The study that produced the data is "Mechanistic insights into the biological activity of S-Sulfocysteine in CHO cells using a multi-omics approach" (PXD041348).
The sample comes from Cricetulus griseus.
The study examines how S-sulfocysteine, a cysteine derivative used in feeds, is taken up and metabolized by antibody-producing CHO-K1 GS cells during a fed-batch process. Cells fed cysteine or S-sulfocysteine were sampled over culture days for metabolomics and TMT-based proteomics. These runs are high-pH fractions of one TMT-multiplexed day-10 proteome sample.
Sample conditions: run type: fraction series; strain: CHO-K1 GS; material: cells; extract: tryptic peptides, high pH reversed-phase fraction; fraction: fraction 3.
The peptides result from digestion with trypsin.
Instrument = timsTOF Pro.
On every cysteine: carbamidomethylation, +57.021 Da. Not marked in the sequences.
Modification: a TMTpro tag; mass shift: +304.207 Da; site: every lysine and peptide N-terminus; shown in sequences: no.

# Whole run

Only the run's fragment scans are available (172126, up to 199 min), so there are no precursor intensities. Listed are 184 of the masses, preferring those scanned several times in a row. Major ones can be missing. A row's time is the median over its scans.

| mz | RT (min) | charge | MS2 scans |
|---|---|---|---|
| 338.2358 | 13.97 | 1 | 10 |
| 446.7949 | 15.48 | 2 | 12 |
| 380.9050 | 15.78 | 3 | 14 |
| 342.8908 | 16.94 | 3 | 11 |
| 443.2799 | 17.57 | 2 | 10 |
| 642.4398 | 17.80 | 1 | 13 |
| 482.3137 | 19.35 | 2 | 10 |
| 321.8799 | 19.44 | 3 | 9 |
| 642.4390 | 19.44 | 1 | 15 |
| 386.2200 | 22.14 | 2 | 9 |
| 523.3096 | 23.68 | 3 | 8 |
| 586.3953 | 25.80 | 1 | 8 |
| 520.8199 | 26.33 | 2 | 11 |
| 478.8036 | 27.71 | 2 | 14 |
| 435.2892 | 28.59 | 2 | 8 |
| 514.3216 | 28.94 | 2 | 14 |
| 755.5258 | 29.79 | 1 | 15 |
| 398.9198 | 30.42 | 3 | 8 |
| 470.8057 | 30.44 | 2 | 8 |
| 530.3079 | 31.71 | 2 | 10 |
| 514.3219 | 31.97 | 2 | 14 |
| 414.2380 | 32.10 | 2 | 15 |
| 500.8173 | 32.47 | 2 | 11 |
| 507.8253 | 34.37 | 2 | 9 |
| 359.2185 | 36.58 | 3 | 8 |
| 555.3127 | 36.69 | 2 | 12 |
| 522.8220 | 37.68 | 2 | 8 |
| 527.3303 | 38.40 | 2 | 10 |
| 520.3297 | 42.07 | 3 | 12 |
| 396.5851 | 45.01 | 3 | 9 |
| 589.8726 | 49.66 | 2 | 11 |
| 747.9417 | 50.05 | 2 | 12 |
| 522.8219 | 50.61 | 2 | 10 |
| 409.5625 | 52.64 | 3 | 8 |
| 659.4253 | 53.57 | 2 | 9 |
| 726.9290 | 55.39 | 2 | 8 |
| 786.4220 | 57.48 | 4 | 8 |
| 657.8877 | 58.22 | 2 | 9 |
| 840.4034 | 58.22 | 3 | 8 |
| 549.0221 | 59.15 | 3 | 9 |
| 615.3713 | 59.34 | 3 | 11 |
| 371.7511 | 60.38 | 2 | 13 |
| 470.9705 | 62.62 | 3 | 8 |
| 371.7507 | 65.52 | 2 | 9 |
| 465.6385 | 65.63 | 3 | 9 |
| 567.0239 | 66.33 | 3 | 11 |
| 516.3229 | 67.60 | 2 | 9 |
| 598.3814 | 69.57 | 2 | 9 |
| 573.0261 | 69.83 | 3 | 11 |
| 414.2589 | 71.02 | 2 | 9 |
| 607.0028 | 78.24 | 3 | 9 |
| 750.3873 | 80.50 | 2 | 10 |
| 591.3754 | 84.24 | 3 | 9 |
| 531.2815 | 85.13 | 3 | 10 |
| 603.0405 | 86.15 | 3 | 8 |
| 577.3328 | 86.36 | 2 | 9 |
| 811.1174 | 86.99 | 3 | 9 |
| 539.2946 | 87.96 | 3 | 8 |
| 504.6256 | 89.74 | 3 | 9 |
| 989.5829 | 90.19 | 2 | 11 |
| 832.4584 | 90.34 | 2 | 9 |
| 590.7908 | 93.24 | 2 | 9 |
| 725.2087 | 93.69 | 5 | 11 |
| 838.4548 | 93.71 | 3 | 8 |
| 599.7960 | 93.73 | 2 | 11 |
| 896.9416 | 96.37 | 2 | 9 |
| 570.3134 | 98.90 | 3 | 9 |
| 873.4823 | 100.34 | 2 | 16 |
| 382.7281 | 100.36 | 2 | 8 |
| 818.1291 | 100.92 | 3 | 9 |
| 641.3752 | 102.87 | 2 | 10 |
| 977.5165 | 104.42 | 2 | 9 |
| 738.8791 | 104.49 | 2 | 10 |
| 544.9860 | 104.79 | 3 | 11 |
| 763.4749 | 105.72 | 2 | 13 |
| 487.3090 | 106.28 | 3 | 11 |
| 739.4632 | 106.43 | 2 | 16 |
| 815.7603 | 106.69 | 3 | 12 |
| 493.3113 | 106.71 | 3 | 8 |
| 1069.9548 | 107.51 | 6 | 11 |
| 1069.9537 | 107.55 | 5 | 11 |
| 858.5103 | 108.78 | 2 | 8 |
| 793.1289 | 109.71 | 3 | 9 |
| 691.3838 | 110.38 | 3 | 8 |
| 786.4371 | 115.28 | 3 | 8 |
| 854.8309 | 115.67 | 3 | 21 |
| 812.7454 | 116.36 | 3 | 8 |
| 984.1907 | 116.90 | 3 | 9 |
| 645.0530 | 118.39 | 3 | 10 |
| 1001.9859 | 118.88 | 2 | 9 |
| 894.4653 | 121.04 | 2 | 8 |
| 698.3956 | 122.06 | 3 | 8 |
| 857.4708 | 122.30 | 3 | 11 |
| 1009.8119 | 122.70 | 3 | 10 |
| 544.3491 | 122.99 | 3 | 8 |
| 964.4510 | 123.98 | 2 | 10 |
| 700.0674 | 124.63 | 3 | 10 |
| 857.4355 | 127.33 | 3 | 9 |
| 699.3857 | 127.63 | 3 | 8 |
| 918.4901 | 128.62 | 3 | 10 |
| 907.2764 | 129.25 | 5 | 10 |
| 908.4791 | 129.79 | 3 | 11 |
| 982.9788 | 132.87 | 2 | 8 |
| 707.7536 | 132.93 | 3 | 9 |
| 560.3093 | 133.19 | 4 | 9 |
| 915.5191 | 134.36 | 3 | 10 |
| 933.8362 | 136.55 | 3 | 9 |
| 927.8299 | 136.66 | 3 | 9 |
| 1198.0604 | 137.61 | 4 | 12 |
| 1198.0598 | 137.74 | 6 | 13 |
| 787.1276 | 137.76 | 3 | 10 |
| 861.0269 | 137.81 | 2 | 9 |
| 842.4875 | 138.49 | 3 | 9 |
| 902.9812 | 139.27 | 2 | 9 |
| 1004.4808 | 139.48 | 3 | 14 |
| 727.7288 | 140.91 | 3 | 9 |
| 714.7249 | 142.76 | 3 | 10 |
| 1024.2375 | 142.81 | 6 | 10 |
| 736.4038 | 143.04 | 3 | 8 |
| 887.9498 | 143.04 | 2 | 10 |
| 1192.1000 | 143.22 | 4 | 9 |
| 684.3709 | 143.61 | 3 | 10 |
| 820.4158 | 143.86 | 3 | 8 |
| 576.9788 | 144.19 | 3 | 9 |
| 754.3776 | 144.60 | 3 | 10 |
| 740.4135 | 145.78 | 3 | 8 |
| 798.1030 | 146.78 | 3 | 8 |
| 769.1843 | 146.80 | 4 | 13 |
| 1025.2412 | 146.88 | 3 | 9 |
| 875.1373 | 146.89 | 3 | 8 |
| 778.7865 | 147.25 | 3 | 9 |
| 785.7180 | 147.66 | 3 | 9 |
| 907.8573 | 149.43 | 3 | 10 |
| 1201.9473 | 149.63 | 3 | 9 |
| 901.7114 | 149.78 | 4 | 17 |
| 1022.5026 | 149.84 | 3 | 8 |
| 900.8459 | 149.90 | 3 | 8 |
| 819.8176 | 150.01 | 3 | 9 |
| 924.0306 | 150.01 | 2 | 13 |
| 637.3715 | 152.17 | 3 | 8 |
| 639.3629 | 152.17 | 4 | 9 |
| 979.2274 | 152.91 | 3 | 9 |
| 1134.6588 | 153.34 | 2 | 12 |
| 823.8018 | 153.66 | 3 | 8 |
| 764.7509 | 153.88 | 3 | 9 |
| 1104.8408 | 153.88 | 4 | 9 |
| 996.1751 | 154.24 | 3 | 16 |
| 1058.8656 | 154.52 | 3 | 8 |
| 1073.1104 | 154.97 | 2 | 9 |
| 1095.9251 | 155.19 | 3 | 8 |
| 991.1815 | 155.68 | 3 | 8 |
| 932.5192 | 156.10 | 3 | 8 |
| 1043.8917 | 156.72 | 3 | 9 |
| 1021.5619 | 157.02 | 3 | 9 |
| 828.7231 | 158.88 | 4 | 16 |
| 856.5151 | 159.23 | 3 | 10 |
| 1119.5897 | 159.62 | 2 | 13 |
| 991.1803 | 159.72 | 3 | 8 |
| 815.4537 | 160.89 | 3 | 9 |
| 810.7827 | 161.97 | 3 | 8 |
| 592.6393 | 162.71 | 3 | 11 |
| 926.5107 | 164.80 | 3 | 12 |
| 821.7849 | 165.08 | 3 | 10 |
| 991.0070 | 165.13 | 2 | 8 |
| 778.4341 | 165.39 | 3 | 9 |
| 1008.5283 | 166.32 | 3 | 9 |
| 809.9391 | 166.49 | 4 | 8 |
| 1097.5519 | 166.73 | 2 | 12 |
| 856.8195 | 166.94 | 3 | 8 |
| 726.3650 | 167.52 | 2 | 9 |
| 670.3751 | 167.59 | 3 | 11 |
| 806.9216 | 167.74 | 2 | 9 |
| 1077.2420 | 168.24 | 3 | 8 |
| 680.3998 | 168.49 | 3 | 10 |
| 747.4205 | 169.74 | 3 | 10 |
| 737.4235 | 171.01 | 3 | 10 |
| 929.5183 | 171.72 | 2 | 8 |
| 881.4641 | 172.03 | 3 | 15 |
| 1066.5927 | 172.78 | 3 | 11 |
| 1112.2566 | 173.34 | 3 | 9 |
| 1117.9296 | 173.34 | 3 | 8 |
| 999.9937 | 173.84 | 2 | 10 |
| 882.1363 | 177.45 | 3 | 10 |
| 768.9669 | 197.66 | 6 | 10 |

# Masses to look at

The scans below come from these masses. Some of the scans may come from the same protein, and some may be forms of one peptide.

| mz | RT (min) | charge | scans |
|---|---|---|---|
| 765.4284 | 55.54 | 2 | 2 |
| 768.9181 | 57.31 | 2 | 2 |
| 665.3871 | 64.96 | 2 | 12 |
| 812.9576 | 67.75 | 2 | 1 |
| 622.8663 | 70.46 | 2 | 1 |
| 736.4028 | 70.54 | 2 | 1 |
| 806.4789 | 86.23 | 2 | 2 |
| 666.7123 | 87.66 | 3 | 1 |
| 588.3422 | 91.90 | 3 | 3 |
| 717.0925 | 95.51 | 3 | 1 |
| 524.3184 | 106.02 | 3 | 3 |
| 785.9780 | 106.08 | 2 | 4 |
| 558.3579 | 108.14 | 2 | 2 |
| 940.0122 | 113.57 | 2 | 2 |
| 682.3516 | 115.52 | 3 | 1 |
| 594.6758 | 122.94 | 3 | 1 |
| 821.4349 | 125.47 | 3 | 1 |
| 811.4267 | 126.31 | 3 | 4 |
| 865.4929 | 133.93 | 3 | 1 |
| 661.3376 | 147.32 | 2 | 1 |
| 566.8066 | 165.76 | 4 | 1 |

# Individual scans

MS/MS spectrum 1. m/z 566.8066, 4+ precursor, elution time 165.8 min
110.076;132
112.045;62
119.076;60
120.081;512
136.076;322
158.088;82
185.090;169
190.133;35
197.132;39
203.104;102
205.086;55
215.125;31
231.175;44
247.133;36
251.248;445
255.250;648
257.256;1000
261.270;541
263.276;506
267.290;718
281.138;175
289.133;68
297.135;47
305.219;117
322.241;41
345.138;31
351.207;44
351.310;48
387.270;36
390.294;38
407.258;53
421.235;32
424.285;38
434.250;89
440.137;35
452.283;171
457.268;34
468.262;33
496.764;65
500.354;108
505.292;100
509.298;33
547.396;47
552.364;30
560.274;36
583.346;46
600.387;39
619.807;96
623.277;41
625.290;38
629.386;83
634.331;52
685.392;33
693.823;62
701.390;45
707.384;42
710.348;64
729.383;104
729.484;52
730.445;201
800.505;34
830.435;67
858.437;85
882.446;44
Explained peaks:
552.364 → y2 +TK
434.250 → b1 +E
505.292 → b2 +A
634.331 → b3 +E
882.446 → b5 +TF
120.081 → Imm-F
Best match: EAETFPFNPFDLTK
Estimated probability: 0.90
Alternatives: none in contention
Protein: Catalase (Cat, G3GYY6)

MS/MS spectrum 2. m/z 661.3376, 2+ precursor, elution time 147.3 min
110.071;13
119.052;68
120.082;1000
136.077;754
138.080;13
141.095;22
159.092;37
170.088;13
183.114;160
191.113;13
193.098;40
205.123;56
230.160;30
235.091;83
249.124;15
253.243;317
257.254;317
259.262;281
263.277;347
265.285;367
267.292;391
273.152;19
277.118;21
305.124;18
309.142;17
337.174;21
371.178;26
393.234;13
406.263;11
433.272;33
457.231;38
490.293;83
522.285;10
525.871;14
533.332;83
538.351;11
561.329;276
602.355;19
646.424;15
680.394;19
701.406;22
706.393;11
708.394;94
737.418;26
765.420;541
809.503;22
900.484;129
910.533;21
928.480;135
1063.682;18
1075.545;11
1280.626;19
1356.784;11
Explained peaks:
433.272 → b2 +GA
490.293 → b3 +G
561.329 → b4 +A
708.394 → b5 +F
765.420 → b6 +G
928.480 → b7 +Y
1075.545 → b8 +F
533.332 → a4
737.418 → a6
900.484 → a7
249.124 → internal FE-CO
277.118 → internal FE
120.082 → Imm-F
136.077 → Imm-Y
Best match: GAGAFGYFEV
Estimated probability: 0.99
Alternatives: none in contention
Protein: Catalase (Cat, G3GYY6)

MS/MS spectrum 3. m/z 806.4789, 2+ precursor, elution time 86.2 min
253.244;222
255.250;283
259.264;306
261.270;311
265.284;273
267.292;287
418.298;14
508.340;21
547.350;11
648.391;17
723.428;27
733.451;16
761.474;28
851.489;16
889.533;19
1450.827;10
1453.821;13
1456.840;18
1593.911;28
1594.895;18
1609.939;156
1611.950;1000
Explained peaks:
508.340 → y2 +GK
723.428 → y4 +SQ
851.489 → y5 +Q
418.298 → b1 +L
547.350 → b2 +E
648.391 → b3 +T
761.474 → b4 +L
889.533 → b5 +Q
1611.950 → prec
Best match: LETLQSQGK
Estimated probability: 0.90
Alternatives: none in contention
Protein: DnaJ homolog subfamily C member 10 (H671_6g15452, A0A061HZF8)

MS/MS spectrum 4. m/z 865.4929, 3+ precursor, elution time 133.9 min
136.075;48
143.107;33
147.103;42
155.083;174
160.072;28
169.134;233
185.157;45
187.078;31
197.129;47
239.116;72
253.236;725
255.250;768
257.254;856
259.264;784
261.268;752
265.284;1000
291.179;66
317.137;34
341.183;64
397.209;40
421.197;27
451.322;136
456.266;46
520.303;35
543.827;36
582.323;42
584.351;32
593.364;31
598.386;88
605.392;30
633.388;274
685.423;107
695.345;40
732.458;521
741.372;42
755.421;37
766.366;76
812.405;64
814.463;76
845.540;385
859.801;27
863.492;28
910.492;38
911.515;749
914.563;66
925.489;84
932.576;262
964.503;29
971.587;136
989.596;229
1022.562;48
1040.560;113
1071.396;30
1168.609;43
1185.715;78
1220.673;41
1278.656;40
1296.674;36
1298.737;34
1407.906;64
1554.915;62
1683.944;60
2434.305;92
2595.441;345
Explained peaks:
451.322 → y1 +K
598.386 → y2 +F
685.423 → y3 +S
814.463 → y4 +E
911.515 → y5 +P
456.266 → y5++
1040.560 → y6 +E
1168.609 → y7 +Q
1296.674 → y8 +Q
520.303 → b3 +TGG
633.388 → b4 +L
732.458 → b5 +V
845.540 → b6 +I
932.576 → b7 +S
989.596 → b8 +G
1185.715 → b10 +PV
1554.915 → b13 +LQQ
1683.944 → b14 +E
291.179 → y2-NH3++
1022.562 → y6-H2O
1278.656 → y8-H2O
914.563 → b7-H2O
971.587 → b8-H2O
605.392 → a4
341.183 → internal SGPV
Best match: TGGLVISGPVLQQEPESFK
Estimated probability: 0.99
Alternatives: none in contention
Protein: StAR-related lipid transfer protein 13 (Stard13, A0A9J7JLP2)

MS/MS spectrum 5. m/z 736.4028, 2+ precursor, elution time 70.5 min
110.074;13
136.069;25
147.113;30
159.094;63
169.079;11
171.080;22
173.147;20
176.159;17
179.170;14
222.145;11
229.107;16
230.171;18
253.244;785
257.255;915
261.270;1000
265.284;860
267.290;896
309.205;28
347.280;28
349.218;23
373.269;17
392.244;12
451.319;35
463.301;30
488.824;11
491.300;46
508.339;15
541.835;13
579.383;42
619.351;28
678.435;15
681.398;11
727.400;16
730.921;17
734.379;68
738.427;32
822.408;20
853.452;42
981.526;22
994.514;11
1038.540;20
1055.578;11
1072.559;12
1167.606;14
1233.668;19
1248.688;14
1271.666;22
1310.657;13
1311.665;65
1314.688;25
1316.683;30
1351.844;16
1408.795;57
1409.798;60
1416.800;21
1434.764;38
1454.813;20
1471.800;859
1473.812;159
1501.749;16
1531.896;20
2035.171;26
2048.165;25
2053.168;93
Explained peaks:
451.319 → y1 +K
681.398 → y3 +TE
738.427 → y4 +G
853.452 → y5 +D
981.526 → y6 +Q
491.300 → b1 +W
619.351 → b2 +Q
734.379 → b3 +D
463.301 → a1
727.400 → prec-H2O++
1471.800 → prec
159.094 → Imm-W
Best match: WQDGTEK
Estimated probability: 0.90
Alternatives: none in contention
Protein: Inactive rhomboid protein (Rhbdf2, A0A8C2QEV3)

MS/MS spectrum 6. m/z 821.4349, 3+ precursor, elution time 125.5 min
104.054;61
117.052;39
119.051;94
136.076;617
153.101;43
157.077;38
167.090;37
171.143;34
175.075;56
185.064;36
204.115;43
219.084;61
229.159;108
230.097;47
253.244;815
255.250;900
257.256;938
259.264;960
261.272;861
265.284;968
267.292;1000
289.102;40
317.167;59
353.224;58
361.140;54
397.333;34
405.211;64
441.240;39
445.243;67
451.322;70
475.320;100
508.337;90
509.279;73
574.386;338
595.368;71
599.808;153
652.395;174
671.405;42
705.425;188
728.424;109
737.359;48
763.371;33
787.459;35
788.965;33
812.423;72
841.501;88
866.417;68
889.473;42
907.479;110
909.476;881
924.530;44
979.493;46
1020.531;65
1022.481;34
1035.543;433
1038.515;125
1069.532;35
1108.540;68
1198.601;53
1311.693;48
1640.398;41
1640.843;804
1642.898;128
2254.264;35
Explained peaks:
451.322 → y1 +K
508.337 → y2 +G
595.368 → y3 +S
652.395 → y4 +G
812.423 → y5 +C
909.476 → y6 +P
1038.515 → y7 +E
475.320 → b2 +AV
574.386 → b3 +V
705.425 → b4 +M
907.479 → b6 +DS
1035.543 → b7 +Q
1198.601 → b8 +Y
1311.693 → b9 +L
889.473 → b6-H2O
405.211 → internal QYL
104.054 → Imm-M
136.076 → Imm-Y
Best match: AVVMDSQYLIEPCGSGK
Estimated probability: 0.99
Alternatives: none in contention
Protein: StAR-related lipid transfer protein 13 (Stard13, A0A9J7JLP2)

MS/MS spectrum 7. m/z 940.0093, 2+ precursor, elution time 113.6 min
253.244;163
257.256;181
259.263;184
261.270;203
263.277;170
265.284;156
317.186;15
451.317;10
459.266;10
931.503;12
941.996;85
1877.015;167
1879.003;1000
Explained peaks:
451.317 → y1 +K
931.503 → prec-NH3++
1879.003 → prec
Best match: DCSETLATFVK
Estimated probability: 0.60
Alternatives: none in contention
Protein: Inactive rhomboid protein (Rhbdf2, A0A8C2QEV3), if the peptide is right

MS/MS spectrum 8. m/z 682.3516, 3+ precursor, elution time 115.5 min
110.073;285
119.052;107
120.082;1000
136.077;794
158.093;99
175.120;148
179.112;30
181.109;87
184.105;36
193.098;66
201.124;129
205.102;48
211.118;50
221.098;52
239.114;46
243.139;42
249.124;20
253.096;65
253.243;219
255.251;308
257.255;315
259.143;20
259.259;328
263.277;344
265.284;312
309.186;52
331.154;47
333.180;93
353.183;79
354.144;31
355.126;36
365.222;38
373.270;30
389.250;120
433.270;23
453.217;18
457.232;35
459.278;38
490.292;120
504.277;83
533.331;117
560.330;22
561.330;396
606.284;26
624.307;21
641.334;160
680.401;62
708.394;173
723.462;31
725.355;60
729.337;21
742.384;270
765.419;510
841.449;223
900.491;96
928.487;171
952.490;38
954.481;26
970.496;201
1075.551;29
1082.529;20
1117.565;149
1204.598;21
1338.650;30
Compared with scan 2, this peptide measures about 723.37 Da heavier. Recurring here: that scan's b2, b3, b4, b5, b6, b7 and b8.
Explained peaks:
175.120 → y1 +R
389.250 → y3 +IT
504.277 → y4 +D
641.334 → y5 +H
742.384 → y6 +T
841.449 → y7 +V
970.496 → y8 +E
1117.565 → y9 +F
433.270 → b2 +GA
490.292 → b3 +G
561.330 → b4 +A
708.394 → b5 +F
765.419 → b6 +G
928.487 → b7 +Y
1075.551 → b8 +F
1204.598 → b9 +E
158.093 → y1-NH3
259.143 → y2-NH3
624.307 → y5-NH3
725.355 → y6-NH3
952.490 → y8-H2O
680.401 → a5
900.491 → a7
201.124 → internal VT
211.118 → internal TH-CO
239.114 → internal TH
110.073 → Imm-H
120.082 → Imm-F
136.077 → Imm-Y
Best match: GAGAFGYFEVTHDITR
Estimated probability: 0.99
Alternatives: none in contention
Protein: Catalase (Cat, G3GYY6)

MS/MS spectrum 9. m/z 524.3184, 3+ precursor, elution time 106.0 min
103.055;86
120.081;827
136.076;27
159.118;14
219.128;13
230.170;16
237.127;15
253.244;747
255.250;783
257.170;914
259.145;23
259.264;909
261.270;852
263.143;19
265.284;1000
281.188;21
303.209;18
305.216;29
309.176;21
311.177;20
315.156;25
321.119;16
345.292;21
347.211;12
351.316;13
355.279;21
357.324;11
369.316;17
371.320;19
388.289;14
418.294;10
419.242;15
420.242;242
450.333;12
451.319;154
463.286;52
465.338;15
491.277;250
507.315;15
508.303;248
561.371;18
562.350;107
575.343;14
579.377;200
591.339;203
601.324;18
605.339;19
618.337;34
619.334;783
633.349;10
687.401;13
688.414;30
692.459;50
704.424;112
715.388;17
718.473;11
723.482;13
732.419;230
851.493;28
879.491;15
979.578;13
Explained peaks:
451.319 → y1 +K
579.377 → y2 +Q
692.459 → y3 +I
420.242 → b1 +D
491.277 → b2 +A
619.334 → b3 +Q
732.419 → b4 +L
879.491 → b5 +F
562.350 → y2-NH3
601.324 → b3-H2O
715.388 → b4-NH3
463.286 → a2
591.339 → a3
704.424 → a4
851.493 → a5
120.081 → Imm-F
305.216 → tag ion
Best match: DAQLFIQK
Estimated probability: 0.99
Alternatives: none in contention
Protein: Catalase (Cat, G3GYY6)

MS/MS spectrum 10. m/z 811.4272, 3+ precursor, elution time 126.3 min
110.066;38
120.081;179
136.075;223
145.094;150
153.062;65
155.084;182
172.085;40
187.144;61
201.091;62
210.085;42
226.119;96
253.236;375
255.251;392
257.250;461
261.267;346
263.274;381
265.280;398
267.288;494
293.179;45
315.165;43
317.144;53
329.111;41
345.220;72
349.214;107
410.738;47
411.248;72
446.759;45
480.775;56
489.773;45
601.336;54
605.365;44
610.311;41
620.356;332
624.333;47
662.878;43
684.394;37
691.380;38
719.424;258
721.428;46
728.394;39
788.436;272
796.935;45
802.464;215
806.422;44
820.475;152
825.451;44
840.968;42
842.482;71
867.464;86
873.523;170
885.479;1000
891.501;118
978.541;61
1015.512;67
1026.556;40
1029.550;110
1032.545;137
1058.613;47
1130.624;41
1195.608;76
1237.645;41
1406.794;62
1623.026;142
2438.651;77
Explained peaks:
691.380 → y7
788.436 → y8 +P
885.479 → y9 +P
1032.545 → y10 +F
1195.608 → y11 +Y
620.356 → b3 +SLD
719.424 → b4 +V
820.475 → b5 +T
891.501 → b6 +A
978.541 → b7 +S
1237.645 → b10 +STA
867.464 → y9-H2O
1015.512 → y10-NH3
802.464 → b5-H2O
226.119 → internal PGA
120.081 → Imm-F
136.075 → Imm-Y
Best match: SLDVTASSTAYFPPGATLSSR
Estimated probability: 0.99
Alternatives: none in contention
Protein: DnaJ homolog subfamily C member 10 (H671_6g15452, A0A061HZF8)

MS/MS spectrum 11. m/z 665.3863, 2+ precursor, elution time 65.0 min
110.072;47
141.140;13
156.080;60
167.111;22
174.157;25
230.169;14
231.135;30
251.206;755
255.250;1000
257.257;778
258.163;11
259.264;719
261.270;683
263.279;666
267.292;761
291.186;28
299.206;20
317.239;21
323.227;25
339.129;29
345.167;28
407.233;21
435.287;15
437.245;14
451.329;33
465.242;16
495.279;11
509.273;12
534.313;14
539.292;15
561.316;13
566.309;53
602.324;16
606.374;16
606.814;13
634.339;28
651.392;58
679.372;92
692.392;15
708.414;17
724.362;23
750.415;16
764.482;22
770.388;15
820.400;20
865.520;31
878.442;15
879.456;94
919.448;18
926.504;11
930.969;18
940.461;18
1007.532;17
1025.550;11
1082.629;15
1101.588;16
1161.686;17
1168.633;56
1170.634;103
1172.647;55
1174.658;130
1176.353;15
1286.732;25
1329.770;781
Explained peaks:
708.414 → y4
926.504 → y6 +SM
750.415 → b5
879.456 → b6 +E
1329.770 → prec
Best match: VSMAGEK
Estimated probability: 0.45
Alternatives: VSMGAEK (confidence 0.05)
Protein: Acetylserotonin O-methyltransferase (LOC113838540, A0A9J7HCQ4), if the peptide is right

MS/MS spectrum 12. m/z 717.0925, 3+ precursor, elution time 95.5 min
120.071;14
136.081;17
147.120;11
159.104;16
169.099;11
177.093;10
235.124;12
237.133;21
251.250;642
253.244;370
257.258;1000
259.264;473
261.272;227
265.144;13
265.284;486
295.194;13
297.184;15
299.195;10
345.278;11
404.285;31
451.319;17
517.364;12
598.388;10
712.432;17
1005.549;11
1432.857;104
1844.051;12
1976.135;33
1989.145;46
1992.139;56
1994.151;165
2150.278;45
Explained peaks:
451.319 → y1 +K
598.388 → y2 +F
712.432 → y3 +N
404.285 → b1 +V
517.364 → b2 +I
1005.549 → b6
Best match: VITEEEKNFK
Estimated probability: 0.90
Alternatives: none in contention
Protein: Large ribosomal subunit protein eL13 (RPL13, Q9Z313)

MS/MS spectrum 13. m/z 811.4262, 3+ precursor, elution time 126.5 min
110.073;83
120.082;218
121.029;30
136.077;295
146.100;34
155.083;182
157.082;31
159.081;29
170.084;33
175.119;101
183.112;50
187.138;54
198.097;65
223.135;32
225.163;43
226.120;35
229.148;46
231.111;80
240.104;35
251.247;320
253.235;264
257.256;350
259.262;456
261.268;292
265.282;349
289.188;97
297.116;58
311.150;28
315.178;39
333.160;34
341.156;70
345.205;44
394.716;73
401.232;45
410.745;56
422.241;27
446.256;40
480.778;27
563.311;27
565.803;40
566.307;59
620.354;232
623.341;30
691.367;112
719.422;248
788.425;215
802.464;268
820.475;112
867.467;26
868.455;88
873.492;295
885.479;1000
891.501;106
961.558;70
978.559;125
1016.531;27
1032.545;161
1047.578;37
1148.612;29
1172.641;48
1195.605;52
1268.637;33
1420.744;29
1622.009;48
The same precursor as scan 10 and at about the same time. The peaks in common include that scan's b5, b6, b7, y7, y8, y9, y10 and y11.
Explained peaks:
175.119 → y1 +R
563.311 → y5
691.367 → y7 +GA
788.425 → y8 +P
394.716 → y8++
885.479 → y9 +P
1032.545 → y10 +F
1195.605 → y11 +Y
620.354 → b3 +SLD
719.422 → b4 +V
820.475 → b5 +T
891.501 → b6 +A
978.559 → b7 +S
867.467 → y9-H2O
868.455 → y9-NH3
802.464 → b5-H2O
873.492 → b6-H2O
1047.578 → b8-H2O
1148.612 → b9-H2O
155.083 → internal PG
226.120 → internal PGA
120.082 → Imm-F
136.077 → Imm-Y
Best match: SLDVTASSTAYFPPGATLSSR
Estimated probability: 0.99
Alternatives: none in contention
Protein: DnaJ homolog subfamily C member 10 (H671_6g15452, A0A061HZF8)

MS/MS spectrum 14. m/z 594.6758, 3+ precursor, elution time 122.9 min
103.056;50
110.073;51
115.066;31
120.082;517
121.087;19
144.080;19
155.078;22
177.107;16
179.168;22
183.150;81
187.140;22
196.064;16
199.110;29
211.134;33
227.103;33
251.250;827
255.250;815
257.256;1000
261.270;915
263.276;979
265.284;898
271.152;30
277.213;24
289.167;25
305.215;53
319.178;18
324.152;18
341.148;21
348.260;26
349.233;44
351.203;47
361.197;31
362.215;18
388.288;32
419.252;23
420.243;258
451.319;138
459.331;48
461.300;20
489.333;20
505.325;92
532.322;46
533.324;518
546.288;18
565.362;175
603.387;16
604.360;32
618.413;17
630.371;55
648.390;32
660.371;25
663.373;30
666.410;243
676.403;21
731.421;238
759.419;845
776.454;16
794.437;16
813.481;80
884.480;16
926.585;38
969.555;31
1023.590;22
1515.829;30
Explained peaks:
451.319 → y1 +K
565.362 → y2 +N
666.410 → y3 +T
813.481 → y4 +F
420.243 → b1 +D
533.324 → b2 +L
630.371 → b3 +P
759.419 → b4 +E
969.555 → b6 +PL
505.325 → a2
731.421 → a4
324.152 → internal PEP
120.082 → Imm-F
305.215 → tag ion
121.087 → Imm-F iso1
Best match: DLPEPLFTNK
Estimated probability: 0.90
Alternatives: none in contention
Protein: StAR-related lipid transfer protein 13 (Stard13, A0A9J7JLP2)

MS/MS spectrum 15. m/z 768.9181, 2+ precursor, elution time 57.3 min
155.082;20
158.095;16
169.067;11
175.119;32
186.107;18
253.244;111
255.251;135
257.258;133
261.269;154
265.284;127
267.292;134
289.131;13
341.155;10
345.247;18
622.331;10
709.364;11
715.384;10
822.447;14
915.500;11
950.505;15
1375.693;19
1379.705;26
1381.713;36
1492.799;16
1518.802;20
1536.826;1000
Explained peaks:
175.119 → y1 +R
715.384 → y6
915.500 → y8 +SL
622.331 → b3 +STE
709.364 → b4 +S
822.447 → b5 +L
950.505 → b6 +Q
158.095 → y1-NH3
1536.826 → prec
Best match: STESLQANVQR
Estimated probability: 0.90
Alternatives: none in contention
Protein: Large ribosomal subunit protein eL13 (RPL13, Q9Z313)

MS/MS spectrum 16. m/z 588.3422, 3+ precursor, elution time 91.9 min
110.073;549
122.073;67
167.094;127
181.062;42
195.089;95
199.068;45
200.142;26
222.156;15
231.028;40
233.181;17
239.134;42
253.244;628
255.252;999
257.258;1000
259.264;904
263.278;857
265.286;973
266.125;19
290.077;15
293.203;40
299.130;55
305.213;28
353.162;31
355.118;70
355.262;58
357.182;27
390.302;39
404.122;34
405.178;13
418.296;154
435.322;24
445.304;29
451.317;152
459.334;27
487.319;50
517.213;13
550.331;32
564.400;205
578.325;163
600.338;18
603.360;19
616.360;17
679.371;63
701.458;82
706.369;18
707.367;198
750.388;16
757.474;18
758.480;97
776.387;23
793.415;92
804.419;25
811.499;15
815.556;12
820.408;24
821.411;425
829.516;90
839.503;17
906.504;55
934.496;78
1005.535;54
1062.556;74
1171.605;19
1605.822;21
Explained peaks:
451.317 → y1 +K
564.400 → y2 +L
701.458 → y3 +H
758.480 → y4 +G
829.516 → y5 +A
418.296 → b1 +L
578.325 → b2 +C
707.367 → b3 +E
821.411 → b4 +N
934.496 → b5 +I
1005.535 → b6 +A
1062.556 → b7 +G
390.302 → a1
550.331 → a2
679.371 → a3
793.415 → a4
906.504 → a5
266.125 → internal AGH
404.122 → internal CEN
305.213 → tag ion
Best match: LCENIAGHLK
Estimated probability: 0.99
Alternatives: none in contention
Protein: Catalase (Cat, G3GYY6)

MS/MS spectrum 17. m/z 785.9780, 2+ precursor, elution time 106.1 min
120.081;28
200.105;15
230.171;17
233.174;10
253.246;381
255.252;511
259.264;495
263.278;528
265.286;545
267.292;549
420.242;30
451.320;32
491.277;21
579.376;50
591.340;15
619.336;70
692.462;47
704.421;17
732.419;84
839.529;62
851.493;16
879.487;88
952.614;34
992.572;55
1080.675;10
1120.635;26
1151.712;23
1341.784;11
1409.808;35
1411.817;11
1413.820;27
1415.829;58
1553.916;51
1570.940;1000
Same neutral mass as scan 9, in a different charge state and at about the same time. Recurring here: that scan's b1, b2, b3, b4, b5, y1, y2 and y3.
Explained peaks:
451.320 → y1 +K
579.376 → y2 +Q
692.462 → y3 +I
839.529 → y4 +F
952.614 → y5 +L
1080.675 → y6 +Q
1151.712 → y7 +A
420.242 → b1 +D
491.277 → b2 +A
619.336 → b3 +Q
732.419 → b4 +L
879.487 → b5 +F
992.572 → b6 +I
1120.635 → b7 +Q
591.340 → a3
704.421 → a4
851.493 → a5
1570.940 → prec
120.081 → Imm-F
Best match: DAQLFIQK
Estimated probability: 0.90
Alternatives: none in contention
Protein: Catalase (Cat, G3GYY6)

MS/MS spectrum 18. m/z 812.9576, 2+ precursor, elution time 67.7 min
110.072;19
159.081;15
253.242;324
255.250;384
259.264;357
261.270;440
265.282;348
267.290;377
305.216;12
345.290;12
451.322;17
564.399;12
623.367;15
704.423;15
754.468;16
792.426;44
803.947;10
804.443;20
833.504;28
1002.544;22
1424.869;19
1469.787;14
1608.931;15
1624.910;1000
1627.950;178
Explained peaks:
451.322 → y1 +K
623.367 → y3 +GD
833.504 → y5 +PI
792.426 → b6
1002.544 → b8 +PI
803.947 → prec-H2O++
804.443 → prec-NH3++
1624.910 → prec
305.216 → tag ion
Best match: TTGGGNPIGDK
Estimated probability: 0.55
Alternatives: none in contention
Protein: Catalase (Cat, G3GYY6), if the peptide is right

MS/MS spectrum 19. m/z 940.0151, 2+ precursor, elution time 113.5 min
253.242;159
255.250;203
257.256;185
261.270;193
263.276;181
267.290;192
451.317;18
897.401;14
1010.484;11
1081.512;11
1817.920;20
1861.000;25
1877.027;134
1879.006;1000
Explained peaks:
451.317 → y1 +K
897.401 → b5
1010.484 → b6 +L
1081.512 → b7 +A
1879.006 → prec
Best match: DCSETLATFVK
Estimated probability: 0.90
Alternatives: none in contention
Protein: Inactive rhomboid protein (Rhbdf2, A0A8C2QEV3)

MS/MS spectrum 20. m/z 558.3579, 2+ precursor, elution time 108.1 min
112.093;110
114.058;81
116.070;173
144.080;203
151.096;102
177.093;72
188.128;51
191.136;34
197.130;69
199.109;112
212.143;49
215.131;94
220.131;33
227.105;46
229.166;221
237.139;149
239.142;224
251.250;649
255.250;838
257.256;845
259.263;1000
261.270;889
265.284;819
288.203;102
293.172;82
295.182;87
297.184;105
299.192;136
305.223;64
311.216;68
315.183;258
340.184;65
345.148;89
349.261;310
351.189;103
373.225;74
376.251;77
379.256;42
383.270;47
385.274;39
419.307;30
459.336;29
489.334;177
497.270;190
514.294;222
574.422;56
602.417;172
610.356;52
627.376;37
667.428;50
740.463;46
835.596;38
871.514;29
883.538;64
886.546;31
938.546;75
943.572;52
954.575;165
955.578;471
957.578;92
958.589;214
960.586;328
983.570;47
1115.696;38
Explained peaks:
288.203 → y2 +LR
514.294 → y4 +PE
627.376 → y5 +L
740.463 → y6 +L
376.251 → b1 +A
489.334 → b2 +L
602.417 → b3 +L
497.270 → y4-NH3
610.356 → y5-NH3
574.422 → a3
Best match: ALLPELR
Estimated probability: 0.85
Alternatives: none in contention
Protein: DnaJ homolog subfamily C member 10 (H671_6g15452, A0A061HZF8)

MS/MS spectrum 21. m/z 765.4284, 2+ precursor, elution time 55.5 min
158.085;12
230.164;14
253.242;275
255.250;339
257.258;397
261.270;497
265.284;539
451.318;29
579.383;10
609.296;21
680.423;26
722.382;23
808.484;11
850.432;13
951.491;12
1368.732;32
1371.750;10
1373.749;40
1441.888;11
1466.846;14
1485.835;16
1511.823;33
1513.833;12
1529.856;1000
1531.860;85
Explained peaks:
451.318 → y1 +K
579.383 → y2 +Q
680.423 → y3 +T
808.484 → y4 +Q
609.296 → b3 +SGC
722.382 → b4 +I
850.432 → b5 +Q
951.491 → b6 +T
1529.856 → prec
Best match: SGCIQTQK
Estimated probability: 0.90
Alternatives: none in contention
Protein: Inactive rhomboid protein (Rhbdf2, A0A8C2QEV3)

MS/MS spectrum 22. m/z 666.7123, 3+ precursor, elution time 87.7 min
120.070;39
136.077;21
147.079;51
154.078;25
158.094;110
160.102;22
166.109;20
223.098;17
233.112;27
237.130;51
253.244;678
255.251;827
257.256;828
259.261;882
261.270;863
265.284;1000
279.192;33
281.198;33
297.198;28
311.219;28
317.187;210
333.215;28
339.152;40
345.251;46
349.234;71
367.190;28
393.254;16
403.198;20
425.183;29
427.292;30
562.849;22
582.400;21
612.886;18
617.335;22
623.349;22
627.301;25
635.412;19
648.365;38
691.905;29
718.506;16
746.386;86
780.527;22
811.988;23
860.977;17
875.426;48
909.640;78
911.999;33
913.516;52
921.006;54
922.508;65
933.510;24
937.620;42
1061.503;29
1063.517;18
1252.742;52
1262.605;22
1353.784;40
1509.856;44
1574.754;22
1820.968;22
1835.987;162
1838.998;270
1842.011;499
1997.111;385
Explained peaks:
617.335 → y5
746.386 → y6 +E
875.426 → y7 +E
1061.503 → y8 +W
937.620 → b3 +KSI
1252.742 → b5 +WE
1509.856 → b7 +EQ
811.988 → b8++ +I
158.094 → y1-NH3
909.640 → a3
Best match: KSIWEEQINSR
Estimated probability: 0.90
Alternatives: none in contention
Protein: DnaJ homolog subfamily C member 10 (H671_6g15452, A0A061HZF8)

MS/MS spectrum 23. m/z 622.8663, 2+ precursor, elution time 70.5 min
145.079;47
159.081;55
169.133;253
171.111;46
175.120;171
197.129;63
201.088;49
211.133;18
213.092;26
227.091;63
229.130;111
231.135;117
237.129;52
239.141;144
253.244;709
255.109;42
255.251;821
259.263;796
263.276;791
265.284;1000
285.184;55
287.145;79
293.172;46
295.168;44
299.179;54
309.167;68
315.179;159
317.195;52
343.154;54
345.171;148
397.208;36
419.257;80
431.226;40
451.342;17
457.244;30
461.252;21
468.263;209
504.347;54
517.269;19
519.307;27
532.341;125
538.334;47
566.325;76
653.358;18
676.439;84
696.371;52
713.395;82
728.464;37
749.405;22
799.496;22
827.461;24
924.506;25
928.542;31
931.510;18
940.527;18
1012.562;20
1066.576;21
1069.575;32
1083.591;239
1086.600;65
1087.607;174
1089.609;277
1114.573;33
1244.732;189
Explained peaks:
175.120 → y1 +R
317.195 → y3 +AA
517.269 → y5 +AE
713.395 → y7 +PV
419.257 → b1 +N
532.341 → b2 +L
728.464 → b4 +PV
799.496 → b5 +A
928.542 → b6 +E
229.130 → y2-NH3
696.371 → y7-NH3
504.347 → a2
1244.732 → prec
Best match: NLPVAEAAR
Estimated probability: 0.90
Alternatives: none in contention
Protein: Catalase (Cat, G3GYY6)

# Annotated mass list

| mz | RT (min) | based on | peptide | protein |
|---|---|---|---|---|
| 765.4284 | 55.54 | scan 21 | SGCIQTQK | Rhbdf2 |
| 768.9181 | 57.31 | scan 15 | STESLQANVQR | RPL13 |
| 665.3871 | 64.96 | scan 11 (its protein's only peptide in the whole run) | VSMAGEK (only a guess) | Acetylserotonin O-methyltransferase (A0A9J7HCQ4), if the peptide is right (rests on one peptide) |
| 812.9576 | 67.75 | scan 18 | TTGGGNPIGDK (uncertain) | Cat, if the peptide is right |
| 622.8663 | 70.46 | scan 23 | NLPVAEAAR | Cat |
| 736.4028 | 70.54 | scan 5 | WQDGTEK | Rhbdf2 |
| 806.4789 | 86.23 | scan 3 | LETLQSQGK | DnaJ homolog subfamily C member 10 (A0A061HZF8) |
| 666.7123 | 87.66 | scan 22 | KSIWEEQINSR | DnaJ homolog subfamily C member 10 (A0A061HZF8) |
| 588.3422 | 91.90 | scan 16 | LCENIAGHLK | Cat |
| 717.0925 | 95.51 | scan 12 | VITEEEKNFK | RPL13 |
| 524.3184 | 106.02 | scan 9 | DAQLFIQK | Cat |
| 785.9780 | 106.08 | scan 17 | DAQLFIQK | Cat |
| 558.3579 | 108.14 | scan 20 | ALLPELR | DnaJ homolog subfamily C member 10 (A0A061HZF8) |
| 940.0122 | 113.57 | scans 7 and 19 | DCSETLATFVK | Rhbdf2 |
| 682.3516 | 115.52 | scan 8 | GAGAFGYFEVTHDITR | Cat |
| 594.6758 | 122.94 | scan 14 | DLPEPLFTNK | Stard13 |
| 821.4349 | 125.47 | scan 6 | AVVMDSQYLIEPCGSGK | Stard13 |
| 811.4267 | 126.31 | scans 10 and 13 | SLDVTASSTAYFPPGATLSSR | DnaJ homolog subfamily C member 10 (A0A061HZF8) |
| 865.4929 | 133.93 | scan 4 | TGGLVISGPVLQQEPESFK | Stard13 |
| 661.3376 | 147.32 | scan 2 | GAGAFGYFEV | Cat |
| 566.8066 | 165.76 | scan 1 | EAETFPFNPFDLTK | Cat |

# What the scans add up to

- Scans 1, 2, 8, 9, 16, 17 and 23: 6 peptides of Catalase (Cat, G3GYY6). These scans cover residues 106-121, 272-280, 316-329 and 487-504 of its 555 residues. Scan 18 may belong here too.
- Scans 3, 10, 13, 20 and 22: 4 peptides of DnaJ homolog subfamily C member 10 (H671_6g15452, A0A061HZF8). These scans cover residues 303-323, 485-491, 756-766 and 779-787 of its 838 residues.
- Scans 4, 6 and 14: 3 peptides of StAR-related lipid transfer protein 13 (Stard13, A0A9J7JLP2). These scans cover residues 281-299, 760-769 and 1066-1082 of its 1132 residues.
- Scans 5, 19 and 21: 3 peptides of Inactive rhomboid protein (Rhbdf2, A0A8C2QEV3). These scans cover residues 68-74, 477-484 and 486-496 of its 825 residues. Scan 7 may belong here too.
- Scans 12 and 15: 2 peptides of Large ribosomal subunit protein eL13 (RPL13, Q9Z313). These scans cover residues 106-116 and 168-177 of its 211 residues.